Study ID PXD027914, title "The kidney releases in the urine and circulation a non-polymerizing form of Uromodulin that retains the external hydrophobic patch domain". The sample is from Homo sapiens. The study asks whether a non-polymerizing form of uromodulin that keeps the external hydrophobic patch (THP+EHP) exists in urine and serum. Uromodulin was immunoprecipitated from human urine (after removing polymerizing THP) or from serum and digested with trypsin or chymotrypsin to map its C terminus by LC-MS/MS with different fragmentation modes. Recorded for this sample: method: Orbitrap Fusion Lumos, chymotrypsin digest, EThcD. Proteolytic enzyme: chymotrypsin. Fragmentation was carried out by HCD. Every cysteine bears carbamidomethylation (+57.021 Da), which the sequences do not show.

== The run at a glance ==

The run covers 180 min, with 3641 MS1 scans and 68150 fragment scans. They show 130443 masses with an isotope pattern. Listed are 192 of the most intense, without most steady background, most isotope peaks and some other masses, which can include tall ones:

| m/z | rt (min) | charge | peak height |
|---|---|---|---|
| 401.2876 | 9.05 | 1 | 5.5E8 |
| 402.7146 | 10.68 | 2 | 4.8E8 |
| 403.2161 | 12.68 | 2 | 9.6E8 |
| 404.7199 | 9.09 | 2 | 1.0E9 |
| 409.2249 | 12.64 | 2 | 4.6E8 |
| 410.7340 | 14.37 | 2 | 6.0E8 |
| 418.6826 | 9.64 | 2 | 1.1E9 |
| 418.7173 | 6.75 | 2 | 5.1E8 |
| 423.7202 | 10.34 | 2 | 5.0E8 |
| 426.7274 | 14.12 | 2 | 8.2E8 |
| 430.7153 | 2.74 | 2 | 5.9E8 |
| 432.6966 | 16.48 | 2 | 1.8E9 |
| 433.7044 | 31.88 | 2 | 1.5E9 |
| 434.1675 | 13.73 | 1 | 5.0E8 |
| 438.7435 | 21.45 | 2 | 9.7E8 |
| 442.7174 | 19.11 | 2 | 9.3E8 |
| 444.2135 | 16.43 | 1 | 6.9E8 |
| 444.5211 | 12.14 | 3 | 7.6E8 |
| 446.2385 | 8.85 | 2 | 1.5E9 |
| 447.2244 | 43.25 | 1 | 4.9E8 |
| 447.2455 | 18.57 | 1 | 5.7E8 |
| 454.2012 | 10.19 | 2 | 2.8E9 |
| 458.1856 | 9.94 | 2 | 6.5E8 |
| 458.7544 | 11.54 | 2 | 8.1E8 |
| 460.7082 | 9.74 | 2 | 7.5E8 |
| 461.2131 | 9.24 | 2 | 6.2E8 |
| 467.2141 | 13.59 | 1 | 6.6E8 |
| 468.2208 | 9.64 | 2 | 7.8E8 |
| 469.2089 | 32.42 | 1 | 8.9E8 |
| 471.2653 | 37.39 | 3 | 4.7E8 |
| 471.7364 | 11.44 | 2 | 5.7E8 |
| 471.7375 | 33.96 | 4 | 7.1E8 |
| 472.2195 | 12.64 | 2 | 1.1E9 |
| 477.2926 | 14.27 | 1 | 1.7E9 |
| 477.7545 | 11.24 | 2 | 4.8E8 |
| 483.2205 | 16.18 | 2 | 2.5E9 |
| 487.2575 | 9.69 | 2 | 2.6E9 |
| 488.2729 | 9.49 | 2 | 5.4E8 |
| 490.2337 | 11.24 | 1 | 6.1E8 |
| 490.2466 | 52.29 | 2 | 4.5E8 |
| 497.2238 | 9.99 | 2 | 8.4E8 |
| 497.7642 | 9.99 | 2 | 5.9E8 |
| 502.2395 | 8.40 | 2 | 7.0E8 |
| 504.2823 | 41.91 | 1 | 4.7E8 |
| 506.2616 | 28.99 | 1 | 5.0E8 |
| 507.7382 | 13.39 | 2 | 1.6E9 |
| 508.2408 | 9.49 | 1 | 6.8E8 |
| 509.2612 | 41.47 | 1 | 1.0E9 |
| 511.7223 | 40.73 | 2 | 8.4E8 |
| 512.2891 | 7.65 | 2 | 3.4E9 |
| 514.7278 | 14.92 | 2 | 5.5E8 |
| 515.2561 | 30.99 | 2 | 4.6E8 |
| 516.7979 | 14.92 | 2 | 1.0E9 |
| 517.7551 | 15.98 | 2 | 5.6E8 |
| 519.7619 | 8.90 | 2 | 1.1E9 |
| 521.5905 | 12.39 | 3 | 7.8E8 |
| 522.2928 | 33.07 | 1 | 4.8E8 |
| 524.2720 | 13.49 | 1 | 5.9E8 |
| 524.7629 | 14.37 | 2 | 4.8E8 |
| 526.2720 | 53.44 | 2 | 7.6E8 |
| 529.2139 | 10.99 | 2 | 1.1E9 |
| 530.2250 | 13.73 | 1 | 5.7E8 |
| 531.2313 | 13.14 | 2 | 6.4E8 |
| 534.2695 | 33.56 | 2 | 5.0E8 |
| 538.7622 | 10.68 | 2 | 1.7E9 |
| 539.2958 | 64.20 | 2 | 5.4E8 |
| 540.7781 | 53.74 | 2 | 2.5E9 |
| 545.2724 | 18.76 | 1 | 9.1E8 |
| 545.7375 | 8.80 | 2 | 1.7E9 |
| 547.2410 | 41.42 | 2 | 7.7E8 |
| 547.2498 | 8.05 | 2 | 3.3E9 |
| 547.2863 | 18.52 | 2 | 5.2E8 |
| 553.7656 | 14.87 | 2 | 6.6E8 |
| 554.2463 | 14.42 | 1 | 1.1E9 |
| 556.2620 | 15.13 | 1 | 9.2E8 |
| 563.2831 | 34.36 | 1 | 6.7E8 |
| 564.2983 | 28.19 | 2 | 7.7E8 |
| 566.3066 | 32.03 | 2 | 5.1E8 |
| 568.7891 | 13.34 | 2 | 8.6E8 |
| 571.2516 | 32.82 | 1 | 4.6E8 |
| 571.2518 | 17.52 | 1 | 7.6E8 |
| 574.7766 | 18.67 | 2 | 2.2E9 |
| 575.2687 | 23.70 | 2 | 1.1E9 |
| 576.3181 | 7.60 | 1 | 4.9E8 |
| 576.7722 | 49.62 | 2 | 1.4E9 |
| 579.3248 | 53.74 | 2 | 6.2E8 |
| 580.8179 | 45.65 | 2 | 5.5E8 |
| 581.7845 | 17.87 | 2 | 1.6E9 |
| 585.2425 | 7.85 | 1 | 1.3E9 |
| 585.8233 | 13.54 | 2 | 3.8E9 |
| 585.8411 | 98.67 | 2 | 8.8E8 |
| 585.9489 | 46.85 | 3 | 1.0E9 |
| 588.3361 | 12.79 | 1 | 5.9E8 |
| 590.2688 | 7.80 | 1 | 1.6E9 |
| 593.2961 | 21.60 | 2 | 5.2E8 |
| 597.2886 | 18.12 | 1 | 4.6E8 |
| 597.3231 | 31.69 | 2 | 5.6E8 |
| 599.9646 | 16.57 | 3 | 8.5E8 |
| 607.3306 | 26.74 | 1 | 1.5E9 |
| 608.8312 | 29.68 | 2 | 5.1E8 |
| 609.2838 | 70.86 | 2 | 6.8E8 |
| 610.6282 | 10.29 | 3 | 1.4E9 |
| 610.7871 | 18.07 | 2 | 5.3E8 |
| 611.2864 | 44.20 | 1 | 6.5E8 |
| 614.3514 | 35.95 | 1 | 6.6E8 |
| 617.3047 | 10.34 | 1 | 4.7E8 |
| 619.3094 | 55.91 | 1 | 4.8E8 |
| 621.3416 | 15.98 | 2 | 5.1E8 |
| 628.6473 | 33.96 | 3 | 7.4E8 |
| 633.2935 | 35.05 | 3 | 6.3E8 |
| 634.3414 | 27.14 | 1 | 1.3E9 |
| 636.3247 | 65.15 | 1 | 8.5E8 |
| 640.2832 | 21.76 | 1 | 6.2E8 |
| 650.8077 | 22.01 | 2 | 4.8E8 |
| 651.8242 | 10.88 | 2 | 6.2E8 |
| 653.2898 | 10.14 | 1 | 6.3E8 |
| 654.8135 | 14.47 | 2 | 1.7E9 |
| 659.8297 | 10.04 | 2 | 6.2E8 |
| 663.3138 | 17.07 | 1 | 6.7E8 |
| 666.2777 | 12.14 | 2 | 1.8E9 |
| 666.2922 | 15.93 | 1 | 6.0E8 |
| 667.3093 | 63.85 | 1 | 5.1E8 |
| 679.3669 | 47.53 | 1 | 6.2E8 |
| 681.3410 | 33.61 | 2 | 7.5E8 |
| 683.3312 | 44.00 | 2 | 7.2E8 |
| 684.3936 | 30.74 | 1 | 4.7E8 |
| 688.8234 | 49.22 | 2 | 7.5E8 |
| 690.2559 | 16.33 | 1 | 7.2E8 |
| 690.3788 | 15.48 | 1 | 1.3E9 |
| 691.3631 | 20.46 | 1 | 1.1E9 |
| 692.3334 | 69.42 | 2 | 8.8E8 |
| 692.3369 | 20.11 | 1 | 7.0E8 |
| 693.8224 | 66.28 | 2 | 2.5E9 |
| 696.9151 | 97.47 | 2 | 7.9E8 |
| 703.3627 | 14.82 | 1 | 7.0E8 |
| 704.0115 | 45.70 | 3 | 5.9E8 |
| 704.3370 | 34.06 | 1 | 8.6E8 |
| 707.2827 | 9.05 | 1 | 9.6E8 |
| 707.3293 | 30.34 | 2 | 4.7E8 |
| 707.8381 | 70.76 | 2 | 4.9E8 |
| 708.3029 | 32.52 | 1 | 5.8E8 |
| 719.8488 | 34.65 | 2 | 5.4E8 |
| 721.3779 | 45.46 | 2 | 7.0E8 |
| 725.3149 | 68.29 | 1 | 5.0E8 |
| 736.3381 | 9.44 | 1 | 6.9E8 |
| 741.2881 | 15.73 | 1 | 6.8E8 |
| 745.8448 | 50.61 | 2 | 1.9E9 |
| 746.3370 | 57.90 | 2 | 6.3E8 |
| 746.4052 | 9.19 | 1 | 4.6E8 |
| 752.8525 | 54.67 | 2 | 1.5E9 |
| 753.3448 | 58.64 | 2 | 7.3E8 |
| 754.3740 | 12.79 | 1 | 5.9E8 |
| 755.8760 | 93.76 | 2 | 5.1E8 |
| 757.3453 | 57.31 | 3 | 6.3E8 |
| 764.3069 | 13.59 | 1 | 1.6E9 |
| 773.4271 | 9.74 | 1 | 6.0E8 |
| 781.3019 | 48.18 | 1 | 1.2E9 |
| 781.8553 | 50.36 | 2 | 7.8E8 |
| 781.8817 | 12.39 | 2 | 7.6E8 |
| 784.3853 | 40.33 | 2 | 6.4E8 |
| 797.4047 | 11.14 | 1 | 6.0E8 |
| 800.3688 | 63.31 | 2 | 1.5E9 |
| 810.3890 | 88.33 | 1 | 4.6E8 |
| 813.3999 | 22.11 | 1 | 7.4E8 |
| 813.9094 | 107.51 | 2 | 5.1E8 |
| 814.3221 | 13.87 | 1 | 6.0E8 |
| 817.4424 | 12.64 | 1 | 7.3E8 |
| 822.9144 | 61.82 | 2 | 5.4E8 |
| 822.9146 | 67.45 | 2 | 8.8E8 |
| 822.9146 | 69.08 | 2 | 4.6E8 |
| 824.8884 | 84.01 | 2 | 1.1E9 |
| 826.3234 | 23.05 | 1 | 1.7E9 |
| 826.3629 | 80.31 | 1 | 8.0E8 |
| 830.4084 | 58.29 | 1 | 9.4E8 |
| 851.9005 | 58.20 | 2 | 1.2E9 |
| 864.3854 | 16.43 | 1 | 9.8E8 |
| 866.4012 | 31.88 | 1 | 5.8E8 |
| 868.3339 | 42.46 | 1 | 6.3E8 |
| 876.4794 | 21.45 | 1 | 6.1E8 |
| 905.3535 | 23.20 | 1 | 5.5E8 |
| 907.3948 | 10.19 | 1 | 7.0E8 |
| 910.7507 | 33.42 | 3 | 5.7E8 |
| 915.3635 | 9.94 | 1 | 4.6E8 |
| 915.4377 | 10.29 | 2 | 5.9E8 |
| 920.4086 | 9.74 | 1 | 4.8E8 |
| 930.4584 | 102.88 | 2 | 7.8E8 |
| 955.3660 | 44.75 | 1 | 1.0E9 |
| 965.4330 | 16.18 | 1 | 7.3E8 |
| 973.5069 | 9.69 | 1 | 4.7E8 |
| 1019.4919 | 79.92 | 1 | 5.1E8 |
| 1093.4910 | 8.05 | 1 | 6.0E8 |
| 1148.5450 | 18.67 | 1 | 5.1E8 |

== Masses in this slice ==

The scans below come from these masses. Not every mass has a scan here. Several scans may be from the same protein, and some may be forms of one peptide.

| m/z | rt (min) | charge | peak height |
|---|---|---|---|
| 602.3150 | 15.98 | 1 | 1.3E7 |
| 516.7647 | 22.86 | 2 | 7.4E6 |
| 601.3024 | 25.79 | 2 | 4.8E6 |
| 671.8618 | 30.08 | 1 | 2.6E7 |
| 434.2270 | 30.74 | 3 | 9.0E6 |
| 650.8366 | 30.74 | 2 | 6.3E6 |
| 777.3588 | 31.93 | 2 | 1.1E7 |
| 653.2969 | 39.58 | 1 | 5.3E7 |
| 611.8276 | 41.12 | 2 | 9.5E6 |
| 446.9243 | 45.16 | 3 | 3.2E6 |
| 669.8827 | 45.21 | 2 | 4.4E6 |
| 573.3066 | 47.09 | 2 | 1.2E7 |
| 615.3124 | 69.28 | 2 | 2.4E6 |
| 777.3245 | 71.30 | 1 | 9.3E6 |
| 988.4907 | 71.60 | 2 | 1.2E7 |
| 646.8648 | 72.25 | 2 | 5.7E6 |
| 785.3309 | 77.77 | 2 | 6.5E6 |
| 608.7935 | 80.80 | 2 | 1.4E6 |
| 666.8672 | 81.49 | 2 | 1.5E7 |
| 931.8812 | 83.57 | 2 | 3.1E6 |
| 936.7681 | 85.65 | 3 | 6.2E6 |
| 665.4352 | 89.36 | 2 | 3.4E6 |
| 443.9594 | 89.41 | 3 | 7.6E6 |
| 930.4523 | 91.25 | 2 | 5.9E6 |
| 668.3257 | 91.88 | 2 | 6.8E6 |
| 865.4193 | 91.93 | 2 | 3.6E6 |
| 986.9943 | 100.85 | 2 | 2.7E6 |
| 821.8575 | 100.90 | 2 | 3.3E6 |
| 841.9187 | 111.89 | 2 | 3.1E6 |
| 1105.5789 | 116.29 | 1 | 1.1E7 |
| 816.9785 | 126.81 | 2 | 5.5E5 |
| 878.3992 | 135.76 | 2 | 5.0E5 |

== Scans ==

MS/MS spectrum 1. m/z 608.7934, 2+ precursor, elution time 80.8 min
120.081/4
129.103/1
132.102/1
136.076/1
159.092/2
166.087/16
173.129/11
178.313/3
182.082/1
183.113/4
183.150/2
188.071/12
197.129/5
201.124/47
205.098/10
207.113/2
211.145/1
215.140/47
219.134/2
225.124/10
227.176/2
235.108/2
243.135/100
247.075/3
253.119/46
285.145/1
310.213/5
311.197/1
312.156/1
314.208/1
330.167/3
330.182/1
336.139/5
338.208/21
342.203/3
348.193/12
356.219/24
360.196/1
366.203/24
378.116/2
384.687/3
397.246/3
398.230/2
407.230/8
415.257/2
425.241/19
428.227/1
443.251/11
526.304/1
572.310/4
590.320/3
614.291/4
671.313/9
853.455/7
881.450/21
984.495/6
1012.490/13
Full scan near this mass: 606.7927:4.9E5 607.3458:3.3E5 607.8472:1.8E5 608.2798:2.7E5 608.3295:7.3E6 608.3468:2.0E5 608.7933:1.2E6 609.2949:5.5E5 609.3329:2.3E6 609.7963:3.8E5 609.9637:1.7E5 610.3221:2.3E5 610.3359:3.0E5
Peak annotations: 159.092 imm(W), 205.098 y1, 336.139 y2, 384.687 b8 2+, 428.227 b4, 614.291 b6, 671.313 b7, 853.455 a9, 881.450 b9, 984.495 a10, 1012.490 b10
Matches:
  RVGDADGPLMW, probable
Source protein: Cubilin (CUBN, O60494)

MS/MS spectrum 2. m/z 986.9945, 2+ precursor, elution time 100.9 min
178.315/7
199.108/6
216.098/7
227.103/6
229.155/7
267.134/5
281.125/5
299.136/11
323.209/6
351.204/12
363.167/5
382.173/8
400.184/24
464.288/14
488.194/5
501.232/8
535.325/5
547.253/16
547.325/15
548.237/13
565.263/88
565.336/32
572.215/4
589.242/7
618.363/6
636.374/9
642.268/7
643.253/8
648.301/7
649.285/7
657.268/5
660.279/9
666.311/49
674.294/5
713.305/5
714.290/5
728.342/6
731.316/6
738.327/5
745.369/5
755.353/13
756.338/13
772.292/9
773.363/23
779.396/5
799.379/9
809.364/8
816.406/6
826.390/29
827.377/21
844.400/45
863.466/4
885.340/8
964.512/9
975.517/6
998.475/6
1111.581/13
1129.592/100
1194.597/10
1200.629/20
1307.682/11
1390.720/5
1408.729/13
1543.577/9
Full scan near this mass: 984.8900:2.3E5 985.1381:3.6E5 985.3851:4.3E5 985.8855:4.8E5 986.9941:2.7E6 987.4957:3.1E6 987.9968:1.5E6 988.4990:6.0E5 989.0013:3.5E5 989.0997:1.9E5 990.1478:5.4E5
Peak annotations: 199.108 TP internal, 216.098 NT internal, 267.134 y2, 281.125 PSN-H2O internal, 299.136 PSN internal, 351.204 PGPV internal, 363.167 y3-H2O, 400.184 TPSN internal, 464.288 PGPVI internal, 547.253 y5-H2O, 548.237 y5-NH3, 565.263 y5, 565.336 PGPVIT internal, 648.301 y6-H2O, 649.285 y6-NH3, 657.268 b7-NH3, 666.311 y6, 674.294 b7, 745.369 a8, 755.353 b8-H2O, 756.338 b8-NH3, 773.363 b8, 779.396 y7, 816.406 a9, 826.390 b9-H2O, 827.377 b9-NH3, 844.400 b9, 975.517 y9, 998.475 b11, 1111.581 y11-H2O, 1129.592 y11, 1194.597 b13, 1200.629 y12, 1307.682 b14, 1390.720 b15-H2O, 1408.729 b15
Matches:
  LATGCGNVAPGPVITPSNTF, probable
Source protein: Cubilin (CUBN, O60494)

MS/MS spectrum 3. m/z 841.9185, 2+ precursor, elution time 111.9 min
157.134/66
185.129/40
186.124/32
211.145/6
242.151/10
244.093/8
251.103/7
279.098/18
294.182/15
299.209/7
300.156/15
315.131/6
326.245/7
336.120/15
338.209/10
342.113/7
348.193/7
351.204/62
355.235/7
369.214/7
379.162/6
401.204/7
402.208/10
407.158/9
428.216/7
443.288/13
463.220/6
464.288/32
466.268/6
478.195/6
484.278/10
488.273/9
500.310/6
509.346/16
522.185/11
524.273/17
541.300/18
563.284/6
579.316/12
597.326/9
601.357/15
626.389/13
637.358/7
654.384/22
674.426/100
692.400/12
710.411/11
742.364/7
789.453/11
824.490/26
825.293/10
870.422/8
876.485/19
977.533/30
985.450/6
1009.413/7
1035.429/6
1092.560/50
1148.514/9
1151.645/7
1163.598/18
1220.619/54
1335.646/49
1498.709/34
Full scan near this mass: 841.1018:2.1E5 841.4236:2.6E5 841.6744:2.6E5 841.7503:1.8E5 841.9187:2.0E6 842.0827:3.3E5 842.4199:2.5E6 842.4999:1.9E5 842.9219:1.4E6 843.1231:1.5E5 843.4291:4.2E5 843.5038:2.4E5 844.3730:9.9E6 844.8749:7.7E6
Peak annotations: 157.134 a2, 185.129 b2, 186.124 GK internal, 211.145 PL internal, 244.093 DGA internal, 251.103 YD-CO internal, 279.098 YD internal, 294.182 y2, 299.209 LGK internal, 336.120 YDG internal, 348.193 b3, 351.204 y3, 407.158 YDGA internal, 463.220 b4, 464.288 y4, 509.346 PLLGK internal, 674.426 y6, 789.453 y7, 876.485 y8, 977.533 y9, 1009.413 b10, 1092.560 y10, 1163.598 y11, 1220.619 y12, 1335.646 y13, 1498.709 y14
Matches:
  AIYDGAN(+0.98)TSDPLLGKF, secure
Source protein: Cubilin (CUBN, O60494)

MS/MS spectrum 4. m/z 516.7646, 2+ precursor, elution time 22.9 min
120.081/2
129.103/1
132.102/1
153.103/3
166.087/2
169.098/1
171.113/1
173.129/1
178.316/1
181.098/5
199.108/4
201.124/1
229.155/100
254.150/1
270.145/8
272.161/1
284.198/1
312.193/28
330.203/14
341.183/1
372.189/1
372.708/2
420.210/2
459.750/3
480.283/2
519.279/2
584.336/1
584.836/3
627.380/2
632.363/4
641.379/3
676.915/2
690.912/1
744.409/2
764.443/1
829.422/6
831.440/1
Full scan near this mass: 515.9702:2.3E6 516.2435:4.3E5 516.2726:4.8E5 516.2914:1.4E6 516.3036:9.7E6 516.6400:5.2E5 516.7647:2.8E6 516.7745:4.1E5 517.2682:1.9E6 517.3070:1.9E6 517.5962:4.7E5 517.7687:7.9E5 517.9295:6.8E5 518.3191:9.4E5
Peak annotations: -
Matches: not identified

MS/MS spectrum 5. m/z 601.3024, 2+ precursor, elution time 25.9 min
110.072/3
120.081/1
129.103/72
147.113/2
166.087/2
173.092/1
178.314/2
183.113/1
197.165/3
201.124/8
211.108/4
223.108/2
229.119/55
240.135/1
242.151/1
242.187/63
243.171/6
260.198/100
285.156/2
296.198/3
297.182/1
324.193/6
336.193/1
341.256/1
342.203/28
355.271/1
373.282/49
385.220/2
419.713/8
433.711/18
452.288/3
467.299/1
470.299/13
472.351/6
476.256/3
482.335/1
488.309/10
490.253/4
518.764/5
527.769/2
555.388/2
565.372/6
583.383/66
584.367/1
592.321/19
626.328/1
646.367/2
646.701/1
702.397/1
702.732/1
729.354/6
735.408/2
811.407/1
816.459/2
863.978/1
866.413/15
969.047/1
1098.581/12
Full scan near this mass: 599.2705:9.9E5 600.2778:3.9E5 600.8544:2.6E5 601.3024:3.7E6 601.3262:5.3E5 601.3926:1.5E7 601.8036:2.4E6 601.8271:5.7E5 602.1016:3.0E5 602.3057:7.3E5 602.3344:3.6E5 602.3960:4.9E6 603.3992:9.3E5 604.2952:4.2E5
Peak annotations: 110.072 imm(H), 120.081 imm(F), 166.087 y1, 223.108 y2, 336.193 y3, 433.711 b7 2+, 490.253 b8 2+, 518.764 b9 2+, 729.354 b6, 866.413 b7
Matches:
  TNERVEHIGF, favoured
Source protein: Cubilin (CUBN, O60494), if the peptide is right

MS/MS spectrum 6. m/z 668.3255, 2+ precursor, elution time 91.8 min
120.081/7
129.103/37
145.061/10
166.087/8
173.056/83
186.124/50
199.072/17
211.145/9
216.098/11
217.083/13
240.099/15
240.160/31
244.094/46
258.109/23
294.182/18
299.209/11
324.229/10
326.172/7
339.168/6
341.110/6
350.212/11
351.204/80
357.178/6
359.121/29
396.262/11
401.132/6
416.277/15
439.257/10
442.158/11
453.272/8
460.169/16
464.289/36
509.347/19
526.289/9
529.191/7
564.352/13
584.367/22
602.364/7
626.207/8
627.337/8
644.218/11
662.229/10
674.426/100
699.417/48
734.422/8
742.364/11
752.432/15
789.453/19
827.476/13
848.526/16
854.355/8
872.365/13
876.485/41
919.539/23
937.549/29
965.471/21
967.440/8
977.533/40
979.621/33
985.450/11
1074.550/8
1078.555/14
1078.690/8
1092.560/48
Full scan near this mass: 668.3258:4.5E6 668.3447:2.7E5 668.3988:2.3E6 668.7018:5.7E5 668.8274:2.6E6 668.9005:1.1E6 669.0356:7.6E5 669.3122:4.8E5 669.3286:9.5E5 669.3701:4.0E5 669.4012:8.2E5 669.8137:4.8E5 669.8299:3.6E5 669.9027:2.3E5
Relative to scan 3, this peptide measures about 347.19 Da lighter. The peaks in common include scan 3's y2, y3, y4, y6, y7, y8, y9 and y10. Moved by the same mass: that scan's b10 to 662.229 (b7 here).
Peak annotations: 120.081 imm(F), 145.061 a2, 166.087 y1, 173.056 b2, 186.124 GK internal, 199.072 N(+0.98)T-H2O internal, 211.145 PL internal, 216.098 a3, 217.083 N(+0.98)T internal, 244.094 b3, 294.182 y2, 299.209 LGK internal, 324.229 PLL internal, 326.172 DPL internal, 341.110 b4-H2O, 351.204 y3, 359.121 b4, 439.257 DPLL internal, 442.158 b5-H2O, 460.169 b5, 464.289 y4, 509.347 PLLGK internal, 529.191 b6-H2O, 644.218 b7-H2O, 662.229 b7, 674.426 y6, 789.453 y7, 854.355 b9-H2O, 872.365 b9, 876.485 y8, 967.440 b10-H2O, 977.533 y9, 985.450 b10, 1074.550 y10-H2O, 1092.560 y10
Matches:
  DGAN(+0.98)TSDPLLGKF, secure
Source protein: Cubilin (CUBN, O60494)

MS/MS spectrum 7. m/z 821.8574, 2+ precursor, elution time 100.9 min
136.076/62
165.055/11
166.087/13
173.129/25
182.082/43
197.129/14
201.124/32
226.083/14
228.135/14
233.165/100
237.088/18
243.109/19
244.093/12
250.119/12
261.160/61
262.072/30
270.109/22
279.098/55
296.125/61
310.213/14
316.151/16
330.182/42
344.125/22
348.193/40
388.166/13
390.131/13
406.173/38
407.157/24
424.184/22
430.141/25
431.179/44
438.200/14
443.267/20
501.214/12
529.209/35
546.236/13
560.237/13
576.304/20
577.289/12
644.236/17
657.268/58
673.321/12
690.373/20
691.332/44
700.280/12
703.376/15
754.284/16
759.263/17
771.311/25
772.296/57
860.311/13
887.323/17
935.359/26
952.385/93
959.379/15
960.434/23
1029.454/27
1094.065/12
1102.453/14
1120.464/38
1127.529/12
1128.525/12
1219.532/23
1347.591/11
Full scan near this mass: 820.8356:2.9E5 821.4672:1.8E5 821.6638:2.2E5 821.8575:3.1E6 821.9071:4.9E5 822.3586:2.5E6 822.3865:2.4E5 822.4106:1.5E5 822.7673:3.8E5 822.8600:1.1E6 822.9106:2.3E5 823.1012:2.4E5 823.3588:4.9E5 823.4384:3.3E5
Peak annotations: 136.076 imm(Y), 173.129 IS-CO internal, 182.082 y1, 201.124 IS internal, 228.135 VQ internal, 233.165 a2, 243.109 QN internal, 261.160 b2, 270.109 DPG internal, 279.098 y2-NH3, 296.125 y2, 316.151 SID internal, 330.182 b3-H2O, 348.193 b3, 388.166 CVQ internal, 406.173 y3-H2O, 407.157 y3-NH3, 424.184 y3, 430.141 PGDC internal, 431.179 SIDD internal, 443.267 b4-H2O, 529.209 PGDCV internal, 576.304 b5, 657.268 PGDCVQ internal, 673.321 b6-H2O, 691.332 b6, 935.359 y8-NH3, 952.385 y8, 960.434 b9, 1102.453 b10-H2O, 1120.464 b10, 1219.532 b11, 1347.591 b12
Matches:
  FISIDDPGDCVQNY, secure
Source protein: Cubilin (CUBN, O60494)

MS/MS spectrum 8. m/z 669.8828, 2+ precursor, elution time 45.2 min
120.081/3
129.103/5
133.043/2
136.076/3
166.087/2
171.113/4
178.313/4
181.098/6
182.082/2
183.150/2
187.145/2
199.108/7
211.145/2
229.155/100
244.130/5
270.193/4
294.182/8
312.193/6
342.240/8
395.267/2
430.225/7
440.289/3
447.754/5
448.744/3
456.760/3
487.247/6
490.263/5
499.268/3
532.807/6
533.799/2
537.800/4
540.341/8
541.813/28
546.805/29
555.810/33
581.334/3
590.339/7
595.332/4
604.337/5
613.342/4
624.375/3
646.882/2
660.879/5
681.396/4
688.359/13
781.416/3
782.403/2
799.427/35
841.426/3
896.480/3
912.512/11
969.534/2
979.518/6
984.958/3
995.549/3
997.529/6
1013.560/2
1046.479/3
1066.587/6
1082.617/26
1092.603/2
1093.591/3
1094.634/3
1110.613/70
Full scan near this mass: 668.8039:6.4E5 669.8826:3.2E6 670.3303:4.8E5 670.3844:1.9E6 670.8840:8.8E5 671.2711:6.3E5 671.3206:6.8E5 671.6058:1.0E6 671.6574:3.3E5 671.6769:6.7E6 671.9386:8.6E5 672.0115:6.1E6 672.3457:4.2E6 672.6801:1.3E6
Peak annotations: 133.043 imm(C(cam)), 171.113 PT-CO internal, 181.098 PT-H2O internal, 199.108 PT internal, 211.145 y2-H2O, 229.155 y2, 270.193 b2, 294.182 PTL-H2O internal, 312.193 PTL internal, 342.240 y3, 430.225 b3, 440.289 KPTL internal, 448.744 b8 2+, 487.247 b4, 490.263 b9-H2O 2+, 499.268 b9 2+, 540.341 y5, 546.805 b10-H2O 2+, 555.810 b10 2+, 595.332 b11-H2O 2+, 604.337 b11 2+, 624.375 PSKPTL internal, 660.879 precursor-H2O 2+, 781.416 b7-H2O, 782.403 b7-NH3, 799.427 b7, 896.480 b8, 969.534 a9, 979.518 b9-H2O, 997.529 b9, 1082.617 a10, 1092.603 b10-H2O, 1093.591 b10-NH3, 1110.613 b10
Matches:
  RLCGPSKPTLPL, secure
Source protein: Cubilin (CUBN, O60494)

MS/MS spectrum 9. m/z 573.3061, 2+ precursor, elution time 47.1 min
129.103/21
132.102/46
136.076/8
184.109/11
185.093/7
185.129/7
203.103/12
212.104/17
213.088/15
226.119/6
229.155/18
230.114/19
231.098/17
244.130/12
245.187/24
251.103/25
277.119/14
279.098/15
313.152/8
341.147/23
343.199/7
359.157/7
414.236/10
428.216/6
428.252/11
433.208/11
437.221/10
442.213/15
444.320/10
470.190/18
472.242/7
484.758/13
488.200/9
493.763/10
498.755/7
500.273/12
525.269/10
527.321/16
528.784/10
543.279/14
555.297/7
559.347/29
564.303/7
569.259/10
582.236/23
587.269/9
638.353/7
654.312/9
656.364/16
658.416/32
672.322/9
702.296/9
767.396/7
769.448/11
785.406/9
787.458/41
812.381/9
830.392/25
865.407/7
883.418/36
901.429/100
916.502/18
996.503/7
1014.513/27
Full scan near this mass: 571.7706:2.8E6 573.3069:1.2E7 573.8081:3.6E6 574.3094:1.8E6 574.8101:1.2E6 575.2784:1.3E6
Peak annotations: 132.102 y1, 185.129 AL internal, 203.103 TE-CO internal, 212.104 b3-H2O, 213.088 TE-H2O internal, 230.114 b3, 231.098 TE internal, 244.130 DK internal, 245.187 y2, 341.147 b4-H2O, 343.199 VDK internal, 359.157 b4, 414.236 VDKA internal, 428.252 DKAL internal, 442.213 b9-H2O 2+, 444.320 y4, 470.190 b5-H2O, 472.242 EVDK internal, 488.200 b5, 498.755 b10-H2O 2+, 500.273 y9-H2O 2+, 528.784 y10-H2O 2+, 559.347 y5, 564.303 precursor-H2O 2+, 569.259 b6-H2O, 587.269 b6, 658.416 y6, 702.296 b7, 769.448 y7-H2O, 787.458 y7, 812.381 b8-H2O, 830.392 b8, 883.418 b9-H2O, 901.429 b9, 916.502 y8, 996.503 b10-H2O, 1014.513 b10
Matches:
  AGTEEVDKALL, secure
Source protein: Cubilin (CUBN, O60494)

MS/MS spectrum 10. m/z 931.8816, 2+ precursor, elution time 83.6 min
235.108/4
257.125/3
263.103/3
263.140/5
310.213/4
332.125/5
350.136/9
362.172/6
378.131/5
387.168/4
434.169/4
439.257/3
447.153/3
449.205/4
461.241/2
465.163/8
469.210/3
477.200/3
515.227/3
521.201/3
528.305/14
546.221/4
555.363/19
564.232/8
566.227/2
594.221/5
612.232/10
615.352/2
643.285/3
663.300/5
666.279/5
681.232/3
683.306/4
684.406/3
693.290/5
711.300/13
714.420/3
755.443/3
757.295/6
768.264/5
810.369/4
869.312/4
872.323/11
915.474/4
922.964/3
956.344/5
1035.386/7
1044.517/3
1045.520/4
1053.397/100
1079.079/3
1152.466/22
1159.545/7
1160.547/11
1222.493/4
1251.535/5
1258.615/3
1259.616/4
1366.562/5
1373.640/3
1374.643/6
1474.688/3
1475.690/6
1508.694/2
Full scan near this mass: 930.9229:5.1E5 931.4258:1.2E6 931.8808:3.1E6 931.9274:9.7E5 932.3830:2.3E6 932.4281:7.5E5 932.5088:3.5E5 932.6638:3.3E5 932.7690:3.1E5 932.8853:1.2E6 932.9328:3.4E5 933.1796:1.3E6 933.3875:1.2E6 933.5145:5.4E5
Peak annotations: 235.108 b2, 263.103 DF internal, 332.125 b3-H2O, 350.136 b3, 362.172 FDV internal, 378.131 DFD internal, 434.169 y3, 461.241 FDVV internal, 465.163 SDFD internal, 477.200 DFDV internal, 521.201 y4, 594.221 b5-H2O, 612.232 b5, 681.232 y5, 683.306 a6, 693.290 b6-H2O, 711.300 b6, 768.264 y6, 810.369 b7, 869.312 y7, 956.344 y8, 1035.386 y9-H2O, 1053.397 y9, 1152.466 y10, 1251.535 y11, 1366.562 y12
Matches:
  FSDFDVVPSTSCSHDY, secure
Source protein: Cubilin (CUBN, O60494)

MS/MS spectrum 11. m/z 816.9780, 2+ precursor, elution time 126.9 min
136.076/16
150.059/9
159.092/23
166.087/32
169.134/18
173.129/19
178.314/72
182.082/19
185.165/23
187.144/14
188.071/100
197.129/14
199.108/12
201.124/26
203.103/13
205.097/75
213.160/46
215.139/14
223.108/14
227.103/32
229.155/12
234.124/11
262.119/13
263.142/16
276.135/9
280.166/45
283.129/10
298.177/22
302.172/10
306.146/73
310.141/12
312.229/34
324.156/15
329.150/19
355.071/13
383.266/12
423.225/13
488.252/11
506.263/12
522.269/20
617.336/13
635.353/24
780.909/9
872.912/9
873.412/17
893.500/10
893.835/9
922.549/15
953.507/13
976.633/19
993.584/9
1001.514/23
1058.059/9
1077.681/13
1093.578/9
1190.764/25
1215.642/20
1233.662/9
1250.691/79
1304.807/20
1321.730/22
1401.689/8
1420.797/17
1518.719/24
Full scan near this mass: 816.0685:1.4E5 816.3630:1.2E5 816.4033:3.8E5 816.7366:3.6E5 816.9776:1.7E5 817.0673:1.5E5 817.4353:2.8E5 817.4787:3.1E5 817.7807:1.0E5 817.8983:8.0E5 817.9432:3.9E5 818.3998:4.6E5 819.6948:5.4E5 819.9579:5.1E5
Peak annotations: 136.076 imm(Y), 182.082 y1, 185.165 a2, 213.160 b2, 312.229 b3, 329.150 y2, 383.266 b4, 617.336 y11-NH3 2+, 976.633 b10, 1077.681 b11, 1190.764 b12, 1233.662 y11-NH3, 1250.691 y11, 1304.807 b13, 1321.730 y12, 1420.797 y13
Matches:
  VLVAPAGRLVTINFY, secure
Source protein: Cubilin (CUBN, O60494)

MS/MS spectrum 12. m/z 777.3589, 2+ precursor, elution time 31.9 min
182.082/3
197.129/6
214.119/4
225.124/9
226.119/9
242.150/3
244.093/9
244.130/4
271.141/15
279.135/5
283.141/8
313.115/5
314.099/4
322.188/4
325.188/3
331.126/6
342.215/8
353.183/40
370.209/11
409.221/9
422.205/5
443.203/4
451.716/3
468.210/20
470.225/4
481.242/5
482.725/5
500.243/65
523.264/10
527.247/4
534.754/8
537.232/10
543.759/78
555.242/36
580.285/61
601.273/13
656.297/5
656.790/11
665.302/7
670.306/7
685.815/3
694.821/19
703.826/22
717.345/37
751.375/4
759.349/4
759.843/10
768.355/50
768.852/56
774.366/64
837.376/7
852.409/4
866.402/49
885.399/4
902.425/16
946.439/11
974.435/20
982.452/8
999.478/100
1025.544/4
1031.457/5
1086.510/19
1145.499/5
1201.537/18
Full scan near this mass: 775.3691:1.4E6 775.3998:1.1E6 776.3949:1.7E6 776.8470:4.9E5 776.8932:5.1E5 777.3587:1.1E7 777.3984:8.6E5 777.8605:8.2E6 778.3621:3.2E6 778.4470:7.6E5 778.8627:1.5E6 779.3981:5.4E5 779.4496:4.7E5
Peak annotations: 197.129 a2, 225.124 b2, 226.119 PQ internal, 242.150 LQ internal, 244.093 QD internal, 283.141 PQG internal, 313.115 QDS-H2O internal, 322.188 y2, 325.188 a3, 331.126 QDS internal, 353.183 b3, 409.221 y3, 443.203 y8-NH3 2+, 451.716 y8 2+, 468.210 b4, 500.243 y9 2+, 523.264 y4, 527.247 a5, 534.754 y10-H2O 2+, 537.232 b5-H2O, 543.759 y10 2+, 555.242 b5, 580.285 y5, 601.273 y11 2+, 656.297 y12-H2O 2+, 656.790 y12-NH3 2+, 665.302 y12 2+, 685.815 b13-H2O 2+, 694.821 b13 2+, 717.345 y6, 768.355 precursor-H2O 2+, 768.852 precursor-NH3 2+, 774.366 y7, 837.376 b8, 885.399 y8-NH3, 902.425 y8, 946.439 a9, 974.435 b9, 982.452 y9-NH3, 999.478 y9, 1031.457 b10, 1086.510 y10, 1145.499 b11, 1201.537 y11
Matches:
  (-17.03)-QLQDSPQGHGNSRF, secure
Source protein: Cubilin (CUBN, O60494)

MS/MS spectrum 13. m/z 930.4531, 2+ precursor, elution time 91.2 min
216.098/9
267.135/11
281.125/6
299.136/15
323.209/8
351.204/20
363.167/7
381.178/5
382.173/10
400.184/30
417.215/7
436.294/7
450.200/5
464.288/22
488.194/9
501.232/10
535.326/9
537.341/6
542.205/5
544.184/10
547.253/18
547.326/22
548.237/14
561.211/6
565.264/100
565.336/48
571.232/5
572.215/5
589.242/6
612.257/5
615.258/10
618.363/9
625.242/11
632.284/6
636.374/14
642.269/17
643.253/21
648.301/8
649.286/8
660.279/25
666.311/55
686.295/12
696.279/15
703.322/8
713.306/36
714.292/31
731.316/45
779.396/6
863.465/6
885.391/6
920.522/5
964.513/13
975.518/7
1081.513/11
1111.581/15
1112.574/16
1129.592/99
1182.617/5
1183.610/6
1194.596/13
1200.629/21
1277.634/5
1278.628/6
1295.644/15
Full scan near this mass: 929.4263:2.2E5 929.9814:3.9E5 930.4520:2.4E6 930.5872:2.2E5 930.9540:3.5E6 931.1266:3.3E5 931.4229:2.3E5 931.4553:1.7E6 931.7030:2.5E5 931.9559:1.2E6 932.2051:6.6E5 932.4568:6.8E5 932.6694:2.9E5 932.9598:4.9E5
Against scan 2, this peptide measures about 113.08 Da lighter. The peaks in common include that scan's y2, y5, y6, y7, y9, y11 and y12. Shifted by that mass: scan 2's b7 to 561.211 (b6 here), b8 to 660.279 (b7 here), b9 to 731.316 (b8 here), b11 to 885.391 (b10 here), b13 to 1081.513 (b12 here).
Peak annotations: 216.098 NT internal, 267.135 y2, 281.125 PSN-H2O internal, 299.136 PSN internal, 351.204 PGPV internal, 363.167 y3-H2O, 381.178 y3, 400.184 TPSN internal, 450.200 y4-H2O, 464.288 PGPVI internal, 544.184 b6-NH3, 547.253 y5-H2O, 548.237 y5-NH3, 561.211 b6, 565.264 y5, 565.336 PGPVIT internal, 632.284 a7, 642.269 b7-H2O, 643.253 b7-NH3, 648.301 y6-H2O, 649.286 y6-NH3, 660.279 b7, 666.311 y6, 703.322 a8, 713.306 b8-H2O, 714.292 b8-NH3, 731.316 b8, 779.396 y7, 885.391 b10, 975.518 y9, 1081.513 b12, 1111.581 y11-H2O, 1112.574 y11-NH3, 1129.592 y11, 1182.617 y12-H2O, 1183.610 y12-NH3, 1194.596 b13, 1200.629 y12, 1277.634 b14-H2O, 1278.628 b14-NH3, 1295.644 b14
Matches:
  ATGCGNVAPGPVITPSNTF, secure
Source protein: Cubilin (CUBN, O60494)

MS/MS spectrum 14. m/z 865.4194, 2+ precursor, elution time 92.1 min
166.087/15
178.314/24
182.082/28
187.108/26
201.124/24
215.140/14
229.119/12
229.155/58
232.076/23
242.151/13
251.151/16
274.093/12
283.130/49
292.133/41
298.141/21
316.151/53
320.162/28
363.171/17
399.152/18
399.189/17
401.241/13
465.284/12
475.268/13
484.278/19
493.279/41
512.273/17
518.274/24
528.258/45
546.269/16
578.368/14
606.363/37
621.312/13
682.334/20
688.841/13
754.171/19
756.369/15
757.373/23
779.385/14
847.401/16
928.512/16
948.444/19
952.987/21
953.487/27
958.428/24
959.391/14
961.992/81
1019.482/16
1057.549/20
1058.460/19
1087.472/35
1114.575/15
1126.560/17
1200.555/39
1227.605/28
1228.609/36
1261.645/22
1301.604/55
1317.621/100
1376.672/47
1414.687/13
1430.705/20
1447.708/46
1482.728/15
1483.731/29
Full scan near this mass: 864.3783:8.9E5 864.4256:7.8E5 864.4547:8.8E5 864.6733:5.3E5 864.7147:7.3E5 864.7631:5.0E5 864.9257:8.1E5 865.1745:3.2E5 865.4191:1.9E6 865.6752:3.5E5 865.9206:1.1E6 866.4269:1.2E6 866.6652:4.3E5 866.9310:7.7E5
Peak annotations: 182.082 y1, 201.124 b2, 283.130 y2, 298.141 b3-H2O, 316.151 b3, 512.273 b5-H2O, 688.841 b12 2+, 928.512 b8, 958.428 y8, 1057.549 b9, 1087.472 y9, 1114.575 b10, 1200.555 y10, 1261.645 b11, 1301.604 y11, 1376.672 b12, 1414.687 y12, 1447.708 b13
Matches:
  ISDLTLEREGFN(+0.98)ATY, secure
Source protein: Cubilin (CUBN, O60494)

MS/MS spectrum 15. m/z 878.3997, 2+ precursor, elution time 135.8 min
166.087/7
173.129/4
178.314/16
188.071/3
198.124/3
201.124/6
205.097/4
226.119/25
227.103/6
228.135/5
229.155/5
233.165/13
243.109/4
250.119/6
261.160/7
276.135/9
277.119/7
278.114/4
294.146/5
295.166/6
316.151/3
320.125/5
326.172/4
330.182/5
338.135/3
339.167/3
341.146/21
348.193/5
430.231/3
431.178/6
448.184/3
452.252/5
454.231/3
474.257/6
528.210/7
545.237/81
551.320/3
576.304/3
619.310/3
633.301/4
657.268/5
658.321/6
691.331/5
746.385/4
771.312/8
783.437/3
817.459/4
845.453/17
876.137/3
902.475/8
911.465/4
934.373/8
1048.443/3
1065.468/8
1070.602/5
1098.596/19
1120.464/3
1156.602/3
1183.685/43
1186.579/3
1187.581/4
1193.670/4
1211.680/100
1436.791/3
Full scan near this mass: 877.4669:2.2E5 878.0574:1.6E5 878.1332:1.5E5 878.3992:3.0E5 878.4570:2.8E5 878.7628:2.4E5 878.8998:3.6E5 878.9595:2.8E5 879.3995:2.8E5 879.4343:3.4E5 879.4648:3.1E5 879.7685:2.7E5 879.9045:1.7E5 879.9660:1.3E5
Compared with scan 7, the neutral mass is about 113.08 Da heavier. The peaks in common include that scan's b2, b3, b5, b6 and b10. Shifted by that mass: scan 7's y1 to 295.166 (y2 here), y8 to 1065.468 (y9 here).
Peak annotations: 233.165 a2, 261.160 b2, 295.166 y2, 330.182 b3-H2O, 348.193 b3, 576.304 b5, 619.310 y5-NH3, 691.331 b6, 1048.443 y9-NH3, 1065.468 y9, 1120.464 b10
Matches:
  FISIDDPGDCVQNYL, probable
Source protein: Cubilin (CUBN, O60494)

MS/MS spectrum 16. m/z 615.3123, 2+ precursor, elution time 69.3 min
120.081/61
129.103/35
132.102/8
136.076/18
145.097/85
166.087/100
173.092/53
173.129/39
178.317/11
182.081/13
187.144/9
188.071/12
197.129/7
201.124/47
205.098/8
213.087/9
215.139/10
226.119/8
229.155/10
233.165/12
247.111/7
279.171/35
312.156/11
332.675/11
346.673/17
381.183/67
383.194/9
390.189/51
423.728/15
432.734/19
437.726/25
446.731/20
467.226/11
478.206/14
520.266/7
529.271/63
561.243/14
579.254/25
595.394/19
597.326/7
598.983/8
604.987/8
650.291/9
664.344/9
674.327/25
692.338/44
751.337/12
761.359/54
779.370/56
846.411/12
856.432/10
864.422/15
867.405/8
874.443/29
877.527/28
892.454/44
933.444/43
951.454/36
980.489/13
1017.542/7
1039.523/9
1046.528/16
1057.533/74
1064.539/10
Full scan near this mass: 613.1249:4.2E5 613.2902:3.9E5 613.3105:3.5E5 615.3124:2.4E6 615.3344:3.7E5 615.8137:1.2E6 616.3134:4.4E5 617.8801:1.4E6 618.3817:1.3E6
Peak annotations: 120.081 imm(F), 145.097 a2, 166.087 y1, 173.092 b2, 173.129 IS-CO internal, 187.144 TI-CO internal, 197.129 TI-H2O internal, 201.124 IS internal, 215.139 TI internal, 226.119 PQ internal, 279.171 y2, 467.226 b9-H2O 2+, 478.206 PQN(+0.98)H internal, 520.266 y9-H2O 2+, 529.271 y9 2+, 579.254 PQN(+0.98)HT internal, 650.291 b6, 692.338 PQN(+0.98)HTI internal, 751.337 b7, 846.411 b8-H2O, 864.422 b8, 933.444 b9-H2O, 951.454 b9, 1039.523 y9-H2O, 1046.528 b10-H2O, 1057.533 y9, 1064.539 b10
Matches:
  TAPQN(+0.98)HTISLF, favoured
  TAPQ(+0.98)NHTISLF, outside chance
These differ only in where the modification sits.
Source protein: Cubilin (CUBN, O60494)

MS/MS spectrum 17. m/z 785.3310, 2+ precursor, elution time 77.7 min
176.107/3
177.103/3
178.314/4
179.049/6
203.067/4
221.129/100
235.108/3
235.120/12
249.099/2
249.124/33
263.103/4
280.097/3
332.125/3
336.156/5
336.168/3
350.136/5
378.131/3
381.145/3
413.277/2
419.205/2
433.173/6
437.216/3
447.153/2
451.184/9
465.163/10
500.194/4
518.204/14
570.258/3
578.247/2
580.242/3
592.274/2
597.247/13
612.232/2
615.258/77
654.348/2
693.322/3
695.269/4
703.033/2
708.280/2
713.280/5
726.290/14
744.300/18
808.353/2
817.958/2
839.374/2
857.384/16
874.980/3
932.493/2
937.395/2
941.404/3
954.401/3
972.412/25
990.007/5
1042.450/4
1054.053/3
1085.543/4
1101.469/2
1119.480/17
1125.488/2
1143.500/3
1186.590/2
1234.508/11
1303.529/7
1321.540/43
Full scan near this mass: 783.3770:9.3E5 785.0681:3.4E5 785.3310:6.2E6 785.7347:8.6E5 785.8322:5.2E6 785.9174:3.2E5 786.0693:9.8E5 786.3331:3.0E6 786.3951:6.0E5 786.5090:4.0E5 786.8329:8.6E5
Peak annotations: 179.049 y1, 203.067 SD internal, 221.129 a2, 235.108 FS internal, 235.120 PH internal, 249.124 b2, 263.103 DF internal, 280.097 y2, 332.125 FSD-H2O internal, 336.156 b3, 336.168 PHT internal, 350.136 FSD internal, 378.131 DFD internal, 381.145 y3, 433.173 b4-H2O, 437.216 PHTT internal, 451.184 b4, 465.163 SDFD internal, 500.194 y4-H2O, 518.204 y4, 580.242 b5-H2O, 597.247 y5-H2O, 615.258 y5, 695.269 b6-H2O, 713.280 b6, 726.290 y6-H2O, 744.300 y6, 808.353 b7-H2O, 839.374 y7-H2O, 857.384 y7, 937.395 b8-H2O, 954.401 y8-H2O, 972.412 y8, 1101.469 y9-H2O, 1119.480 y9, 1234.508 y10, 1303.529 y11-H2O, 1321.540 y11
Matches:
  TFSDFDIEPHTTC, secure
Source protein: Cubilin (CUBN, O60494)

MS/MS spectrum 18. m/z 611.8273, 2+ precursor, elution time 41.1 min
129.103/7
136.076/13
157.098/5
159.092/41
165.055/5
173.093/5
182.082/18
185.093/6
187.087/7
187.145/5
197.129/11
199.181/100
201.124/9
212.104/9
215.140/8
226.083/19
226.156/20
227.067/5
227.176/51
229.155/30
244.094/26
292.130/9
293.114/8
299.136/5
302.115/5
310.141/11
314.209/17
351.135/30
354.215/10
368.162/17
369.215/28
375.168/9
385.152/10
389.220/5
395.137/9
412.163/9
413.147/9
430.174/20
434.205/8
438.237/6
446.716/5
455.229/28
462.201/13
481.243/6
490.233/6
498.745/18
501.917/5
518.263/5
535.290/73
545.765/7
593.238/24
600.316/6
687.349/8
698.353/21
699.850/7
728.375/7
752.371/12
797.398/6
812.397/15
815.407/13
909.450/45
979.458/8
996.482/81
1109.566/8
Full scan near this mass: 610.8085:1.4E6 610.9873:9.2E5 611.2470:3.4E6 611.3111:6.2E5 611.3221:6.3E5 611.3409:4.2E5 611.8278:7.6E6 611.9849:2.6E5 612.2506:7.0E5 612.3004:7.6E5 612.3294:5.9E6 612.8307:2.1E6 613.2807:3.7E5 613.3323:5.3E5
Peak annotations: 136.076 imm(Y), 157.098 SP-CO internal, 182.082 y1, 185.093 SP internal, 199.181 a2, 201.124 IS internal, 212.104 PN internal, 226.156 PK internal, 227.176 b2, 292.130 y2-H2O, 293.114 y2-NH3, 299.136 SPN internal, 310.141 y2, 314.209 b3, 354.215 PKQ internal, 375.168 PNY internal, 389.220 YPK internal, 438.237 y3, 446.716 y7-NH3 2+, 455.229 y7 2+, 462.201 SPNY internal, 490.233 y8-NH3 2+, 498.745 y8 2+, 518.263 y4-NH3, 535.290 y4, 600.316 PNYPK internal, 698.353 y5, 728.375 PNYPKQ internal, 812.397 y6, 909.450 y7, 979.458 y8-NH3, 996.482 y8, 1109.566 y9
Matches:
  IISPNYPKQY, secure
Source protein: Cubilin (CUBN, O60494)

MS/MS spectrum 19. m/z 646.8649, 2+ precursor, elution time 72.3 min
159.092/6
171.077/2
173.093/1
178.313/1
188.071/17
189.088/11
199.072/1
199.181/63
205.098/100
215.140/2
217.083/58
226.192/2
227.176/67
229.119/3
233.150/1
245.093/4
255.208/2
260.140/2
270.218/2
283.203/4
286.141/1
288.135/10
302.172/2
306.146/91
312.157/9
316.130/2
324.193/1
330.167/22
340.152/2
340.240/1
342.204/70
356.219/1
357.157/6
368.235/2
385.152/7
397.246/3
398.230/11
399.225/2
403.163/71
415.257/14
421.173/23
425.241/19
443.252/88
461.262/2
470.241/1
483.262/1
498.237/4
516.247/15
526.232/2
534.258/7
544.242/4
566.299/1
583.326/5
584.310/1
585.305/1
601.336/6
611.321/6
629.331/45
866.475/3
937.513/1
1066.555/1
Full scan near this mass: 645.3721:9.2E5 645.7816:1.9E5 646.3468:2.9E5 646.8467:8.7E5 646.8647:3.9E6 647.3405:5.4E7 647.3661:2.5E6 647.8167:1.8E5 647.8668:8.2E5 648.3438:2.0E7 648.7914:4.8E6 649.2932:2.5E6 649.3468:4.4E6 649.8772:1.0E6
Peak annotations: -
Matches: none found

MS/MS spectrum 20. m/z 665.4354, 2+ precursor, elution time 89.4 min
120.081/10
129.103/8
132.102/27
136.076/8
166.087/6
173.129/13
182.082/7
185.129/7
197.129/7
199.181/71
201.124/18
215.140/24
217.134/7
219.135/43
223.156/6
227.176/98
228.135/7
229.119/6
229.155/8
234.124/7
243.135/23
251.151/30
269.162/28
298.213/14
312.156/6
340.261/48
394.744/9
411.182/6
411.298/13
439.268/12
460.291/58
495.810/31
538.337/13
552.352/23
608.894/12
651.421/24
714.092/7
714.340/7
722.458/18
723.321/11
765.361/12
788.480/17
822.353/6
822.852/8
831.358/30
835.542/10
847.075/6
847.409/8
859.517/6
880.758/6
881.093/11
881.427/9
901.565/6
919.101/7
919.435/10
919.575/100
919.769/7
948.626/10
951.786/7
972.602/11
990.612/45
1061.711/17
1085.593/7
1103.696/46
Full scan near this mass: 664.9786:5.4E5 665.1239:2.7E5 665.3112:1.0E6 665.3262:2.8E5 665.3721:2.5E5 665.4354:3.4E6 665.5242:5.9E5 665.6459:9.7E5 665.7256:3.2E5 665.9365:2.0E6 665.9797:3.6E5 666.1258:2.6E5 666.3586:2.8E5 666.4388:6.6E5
Peak annotations: 132.102 y1, 185.129 IA internal, 197.129 PV internal, 199.181 a2, 227.176 b2, 251.151 y2-H2O, 269.162 y2, 298.213 IIA internal, 340.261 b3, 411.298 b4, 439.268 PVNK internal, 460.291 y8 2+, 495.810 y9 2+, 538.337 PVNKV internal, 552.352 y10 2+, 608.894 y11 2+, 651.421 PVNKVI internal, 919.575 y8, 948.626 b9, 990.612 y9, 1061.711 b10, 1103.696 y10
Matches:
  IIIAPVNKVIHL, secure
Source protein: Cubilin (CUBN, O60494)

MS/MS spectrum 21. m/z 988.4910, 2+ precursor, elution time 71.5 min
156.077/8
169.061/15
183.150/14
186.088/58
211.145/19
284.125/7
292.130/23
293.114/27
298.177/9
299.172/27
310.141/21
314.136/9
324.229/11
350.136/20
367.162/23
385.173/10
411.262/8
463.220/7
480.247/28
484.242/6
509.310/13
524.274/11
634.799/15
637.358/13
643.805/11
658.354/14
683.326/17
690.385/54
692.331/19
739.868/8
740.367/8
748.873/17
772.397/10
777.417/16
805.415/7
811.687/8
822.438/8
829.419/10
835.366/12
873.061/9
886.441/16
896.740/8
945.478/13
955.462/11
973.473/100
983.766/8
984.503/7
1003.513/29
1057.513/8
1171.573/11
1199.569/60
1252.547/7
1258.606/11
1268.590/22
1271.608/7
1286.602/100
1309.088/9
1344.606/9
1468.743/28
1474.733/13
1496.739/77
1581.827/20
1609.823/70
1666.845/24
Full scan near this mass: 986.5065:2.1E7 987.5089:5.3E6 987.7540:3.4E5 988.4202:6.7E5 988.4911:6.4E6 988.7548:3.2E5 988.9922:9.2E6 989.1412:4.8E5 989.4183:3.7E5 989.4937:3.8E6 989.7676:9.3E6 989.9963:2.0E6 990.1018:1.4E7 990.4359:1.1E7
Peak annotations: 183.150 PI-CO internal, 186.088 GQ internal, 211.145 PI internal, 284.125 b3-H2O, 292.130 y2-H2O, 293.114 y2-NH3, 298.177 SPI internal, 299.172 IGQ internal, 310.141 y2, 314.136 SPE internal, 324.229 PII internal, 350.136 y3-NH3, 367.162 y3, 385.173 b4-H2O, 411.262 SPII internal, 463.220 y4-NH3, 480.247 y4, 484.242 b5-H2O, 509.310 PIIGQ internal, 524.274 PESPI internal, 634.799 b13-H2O 2+, 637.358 PESPII internal, 643.805 b13 2+, 658.354 b6, 683.326 b14-H2O 2+, 690.385 y6, 692.331 b14 2+, 739.868 b15-H2O 2+, 740.367 b15-NH3 2+, 748.873 b15 2+, 772.397 b7, 777.417 y7, 805.415 b16 2+, 829.419 b8, 886.441 b9, 945.478 a10, 955.462 b10-H2O, 973.473 b10, 1003.513 y9, 1171.573 a12, 1199.569 b12, 1258.606 a13, 1268.590 b13-H2O, 1286.602 b13, 1468.743 a15, 1474.733 y14, 1496.739 b15, 1581.827 a16, 1609.823 b16, 1666.845 b17
Matches:
  DSVTVRNGGSPESPIIGQY, secure
Source protein: Cubilin (CUBN, O60494)

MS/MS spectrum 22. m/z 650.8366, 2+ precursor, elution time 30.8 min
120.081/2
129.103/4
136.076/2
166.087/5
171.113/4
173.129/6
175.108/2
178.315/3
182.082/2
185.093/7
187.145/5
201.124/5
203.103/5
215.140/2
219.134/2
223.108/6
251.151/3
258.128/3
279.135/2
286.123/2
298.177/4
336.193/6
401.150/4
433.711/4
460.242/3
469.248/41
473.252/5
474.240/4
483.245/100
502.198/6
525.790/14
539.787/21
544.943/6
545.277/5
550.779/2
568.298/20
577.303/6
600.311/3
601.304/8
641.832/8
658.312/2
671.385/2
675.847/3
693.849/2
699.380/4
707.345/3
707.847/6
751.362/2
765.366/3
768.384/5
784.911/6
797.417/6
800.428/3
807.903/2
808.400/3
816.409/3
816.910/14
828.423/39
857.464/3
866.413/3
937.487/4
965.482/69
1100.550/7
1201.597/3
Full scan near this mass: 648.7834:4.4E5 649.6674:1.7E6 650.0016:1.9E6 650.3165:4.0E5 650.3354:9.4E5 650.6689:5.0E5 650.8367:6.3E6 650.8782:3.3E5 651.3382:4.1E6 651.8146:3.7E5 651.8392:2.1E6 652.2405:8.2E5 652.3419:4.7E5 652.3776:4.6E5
Peak annotations: 120.081 imm(F), 166.087 y1, 171.113 IG internal, 173.129 a2, 201.124 b2, 223.108 y2, 251.151 HI internal, 336.193 y3, 473.252 y4, 474.240 b8-H2O 2+, 483.245 b8 2+, 539.787 b9 2+, 550.779 y9 2+, 568.298 b10 2+, 600.311 b5, 601.304 y10 2+, 641.832 precursor-H2O 2+, 671.385 a6, 699.380 b6, 800.428 a7, 828.423 b7, 857.464 y7, 937.487 a8, 965.482 b8, 1100.550 y9, 1201.597 y10
Matches:
  VTNERVEHIGF, secure
Source protein: Cubilin (CUBN, O60494)

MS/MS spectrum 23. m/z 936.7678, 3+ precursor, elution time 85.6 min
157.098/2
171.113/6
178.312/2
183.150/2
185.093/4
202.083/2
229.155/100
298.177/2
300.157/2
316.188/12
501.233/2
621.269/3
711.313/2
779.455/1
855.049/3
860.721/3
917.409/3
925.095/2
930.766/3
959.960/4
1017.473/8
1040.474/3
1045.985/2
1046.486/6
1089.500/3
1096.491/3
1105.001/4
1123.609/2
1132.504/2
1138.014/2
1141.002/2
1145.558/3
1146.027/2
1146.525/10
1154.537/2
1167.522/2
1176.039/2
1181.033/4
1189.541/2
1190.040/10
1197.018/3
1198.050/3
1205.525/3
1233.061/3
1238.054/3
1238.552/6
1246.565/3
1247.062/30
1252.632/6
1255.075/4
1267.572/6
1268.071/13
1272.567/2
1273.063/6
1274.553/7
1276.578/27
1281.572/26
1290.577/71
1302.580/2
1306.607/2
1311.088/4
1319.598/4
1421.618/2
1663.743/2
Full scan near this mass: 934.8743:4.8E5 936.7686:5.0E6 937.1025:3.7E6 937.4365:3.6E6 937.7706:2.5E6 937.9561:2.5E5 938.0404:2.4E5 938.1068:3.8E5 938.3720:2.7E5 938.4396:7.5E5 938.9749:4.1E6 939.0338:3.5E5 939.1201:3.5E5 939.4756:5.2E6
Peak annotations: 157.098 SP-CO internal, 171.113 b2, 185.093 SP internal, 202.083 NS internal, 229.155 y2, 298.177 y3-H2O, 300.157 b3, 316.188 y3, 501.233 b5, 711.313 b12 2+, 930.766 precursor-H2O 3+, 959.960 b16 2+, 1017.473 b17 2+, 1040.474 y18 2+, 1045.985 b18 2+, 1046.486 y10, 1089.500 b19 2+, 1096.491 y19-NH3 2+, 1105.001 y19 2+, 1138.014 b20-NH3 2+, 1145.558 y11, 1146.027 y20-NH3 2+, 1146.525 b20 2+, 1154.537 y20 2+, 1181.033 b21-H2O 2+, 1189.541 y21-NH3 2+, 1190.040 b21 2+, 1198.050 y21 2+, 1238.054 b22-H2O 2+, 1238.552 b22-NH3 2+, 1246.565 y22-NH3 2+, 1247.062 b22 2+, 1255.075 y22 2+, 1274.553 b11, 1281.572 b23-H2O 2+, 1290.577 b23 2+, 1311.088 y23-NH3 2+, 1319.598 y23 2+, 1421.618 b12, 1663.743 b14
Matches:
  GIENSVECRNDFLEVRN(+0.98)GSNSNSPL, secure
Source protein: Cubilin (CUBN, O60494)

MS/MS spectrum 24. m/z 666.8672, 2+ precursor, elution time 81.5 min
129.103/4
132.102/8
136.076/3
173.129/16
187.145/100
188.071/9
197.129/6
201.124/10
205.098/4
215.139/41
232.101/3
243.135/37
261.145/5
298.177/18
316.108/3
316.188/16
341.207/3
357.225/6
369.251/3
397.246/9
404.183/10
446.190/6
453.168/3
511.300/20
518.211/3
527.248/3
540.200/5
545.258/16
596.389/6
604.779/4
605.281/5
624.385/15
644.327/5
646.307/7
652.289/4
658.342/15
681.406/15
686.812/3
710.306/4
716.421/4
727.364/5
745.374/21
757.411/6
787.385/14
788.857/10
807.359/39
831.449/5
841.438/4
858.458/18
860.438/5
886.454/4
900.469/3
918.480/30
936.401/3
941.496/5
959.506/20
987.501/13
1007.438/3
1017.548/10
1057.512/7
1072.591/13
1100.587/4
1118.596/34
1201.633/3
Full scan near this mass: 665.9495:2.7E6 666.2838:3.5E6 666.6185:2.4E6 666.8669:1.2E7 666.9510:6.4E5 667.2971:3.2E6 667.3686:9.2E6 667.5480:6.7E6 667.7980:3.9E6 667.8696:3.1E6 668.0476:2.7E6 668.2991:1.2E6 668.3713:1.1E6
Peak annotations: 132.102 y1, 173.129 TV-CO internal, 187.145 a2, 197.129 b2-H2O, 201.124 TV internal, 215.139 b2, 243.135 y2-H2O, 261.145 y2, 298.177 b3-H2O, 316.188 b3, 397.246 b4-H2O, 446.190 SDDK internal, 716.421 y6, 831.449 y7, 860.438 b8, 900.469 y8-H2O, 918.480 y8, 941.496 b9-H2O, 959.506 b9, 1017.548 y9, 1072.591 b10, 1100.587 y10-H2O, 1118.596 y10, 1201.633 b11
Matches:
  TITVSDDKVIEL, secure
Source protein: Cubilin (CUBN, O60494)

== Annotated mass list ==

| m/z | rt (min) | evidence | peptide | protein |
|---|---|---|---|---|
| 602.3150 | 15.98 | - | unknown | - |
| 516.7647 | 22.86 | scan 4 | unknown | - |
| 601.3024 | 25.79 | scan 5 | TNERVEHIGF (uncertain) | CUBN, if the peptide is right |
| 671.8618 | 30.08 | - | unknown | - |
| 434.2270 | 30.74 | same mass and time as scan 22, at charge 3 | VTNERVEHIGF | CUBN |
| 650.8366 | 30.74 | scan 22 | VTNERVEHIGF | CUBN |
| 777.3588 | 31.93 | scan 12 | (-17.03)-QLQDSPQGHGNSRF | CUBN |
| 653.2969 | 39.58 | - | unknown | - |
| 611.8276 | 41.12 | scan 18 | IISPNYPKQY | CUBN |
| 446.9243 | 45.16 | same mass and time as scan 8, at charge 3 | RLCGPSKPTLPL | CUBN |
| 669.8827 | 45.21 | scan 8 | RLCGPSKPTLPL | CUBN |
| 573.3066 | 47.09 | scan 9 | AGTEEVDKALL | CUBN |
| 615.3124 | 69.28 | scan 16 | TAPQN(+0.98)HTISLF (site uncertain) | CUBN |
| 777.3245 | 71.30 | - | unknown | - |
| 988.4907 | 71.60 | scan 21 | DSVTVRNGGSPESPIIGQY | CUBN |
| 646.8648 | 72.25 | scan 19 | unknown | - |
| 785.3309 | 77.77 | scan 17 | TFSDFDIEPHTTC | CUBN |
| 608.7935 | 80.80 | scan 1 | RVGDADGPLMW | CUBN |
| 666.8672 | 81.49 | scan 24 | TITVSDDKVIEL | CUBN |
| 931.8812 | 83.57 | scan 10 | FSDFDVVPSTSCSHDY | CUBN |
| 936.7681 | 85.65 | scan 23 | GIENSVECRNDFLEVRN(+0.98)GSNSNSPL | CUBN |
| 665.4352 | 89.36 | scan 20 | IIIAPVNKVIHL | CUBN |
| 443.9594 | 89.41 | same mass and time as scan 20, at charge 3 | IIIAPVNKVIHL | CUBN |
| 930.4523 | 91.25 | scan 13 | ATGCGNVAPGPVITPSNTF | CUBN |
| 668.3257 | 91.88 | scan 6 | DGAN(+0.98)TSDPLLGKF | CUBN |
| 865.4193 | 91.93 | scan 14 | ISDLTLEREGFN(+0.98)ATY | CUBN |
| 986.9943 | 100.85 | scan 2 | LATGCGNVAPGPVITPSNTF | CUBN |
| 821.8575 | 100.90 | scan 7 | FISIDDPGDCVQNY | CUBN |
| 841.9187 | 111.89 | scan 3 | AIYDGAN(+0.98)TSDPLLGKF | CUBN |
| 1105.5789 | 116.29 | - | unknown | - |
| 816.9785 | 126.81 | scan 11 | VLVAPAGRLVTINFY | CUBN |
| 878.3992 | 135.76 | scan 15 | FISIDDPGDCVQNYL | CUBN |

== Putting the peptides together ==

- Scans 1, 2, 3, 6, 7, 8, 9, 10, 11, 12, 13, 14, 15, 16, 17, 18, 20, 21, 22, 23 and 24: 21 peptides of Cubilin (CUBN, O60494). These scans cover residues 2636-2658, 2670-2680, 2730-2742, 2745-2763, 2869-2898, 2931-2940, 3067-3078, 3080-3095, 3097-3112, 3188-3199, 3257-3271, 3338-3351, 3426-3436, 3441-3465 and 3540-3569 of its 3623 residues. Scan 5 may belong here too.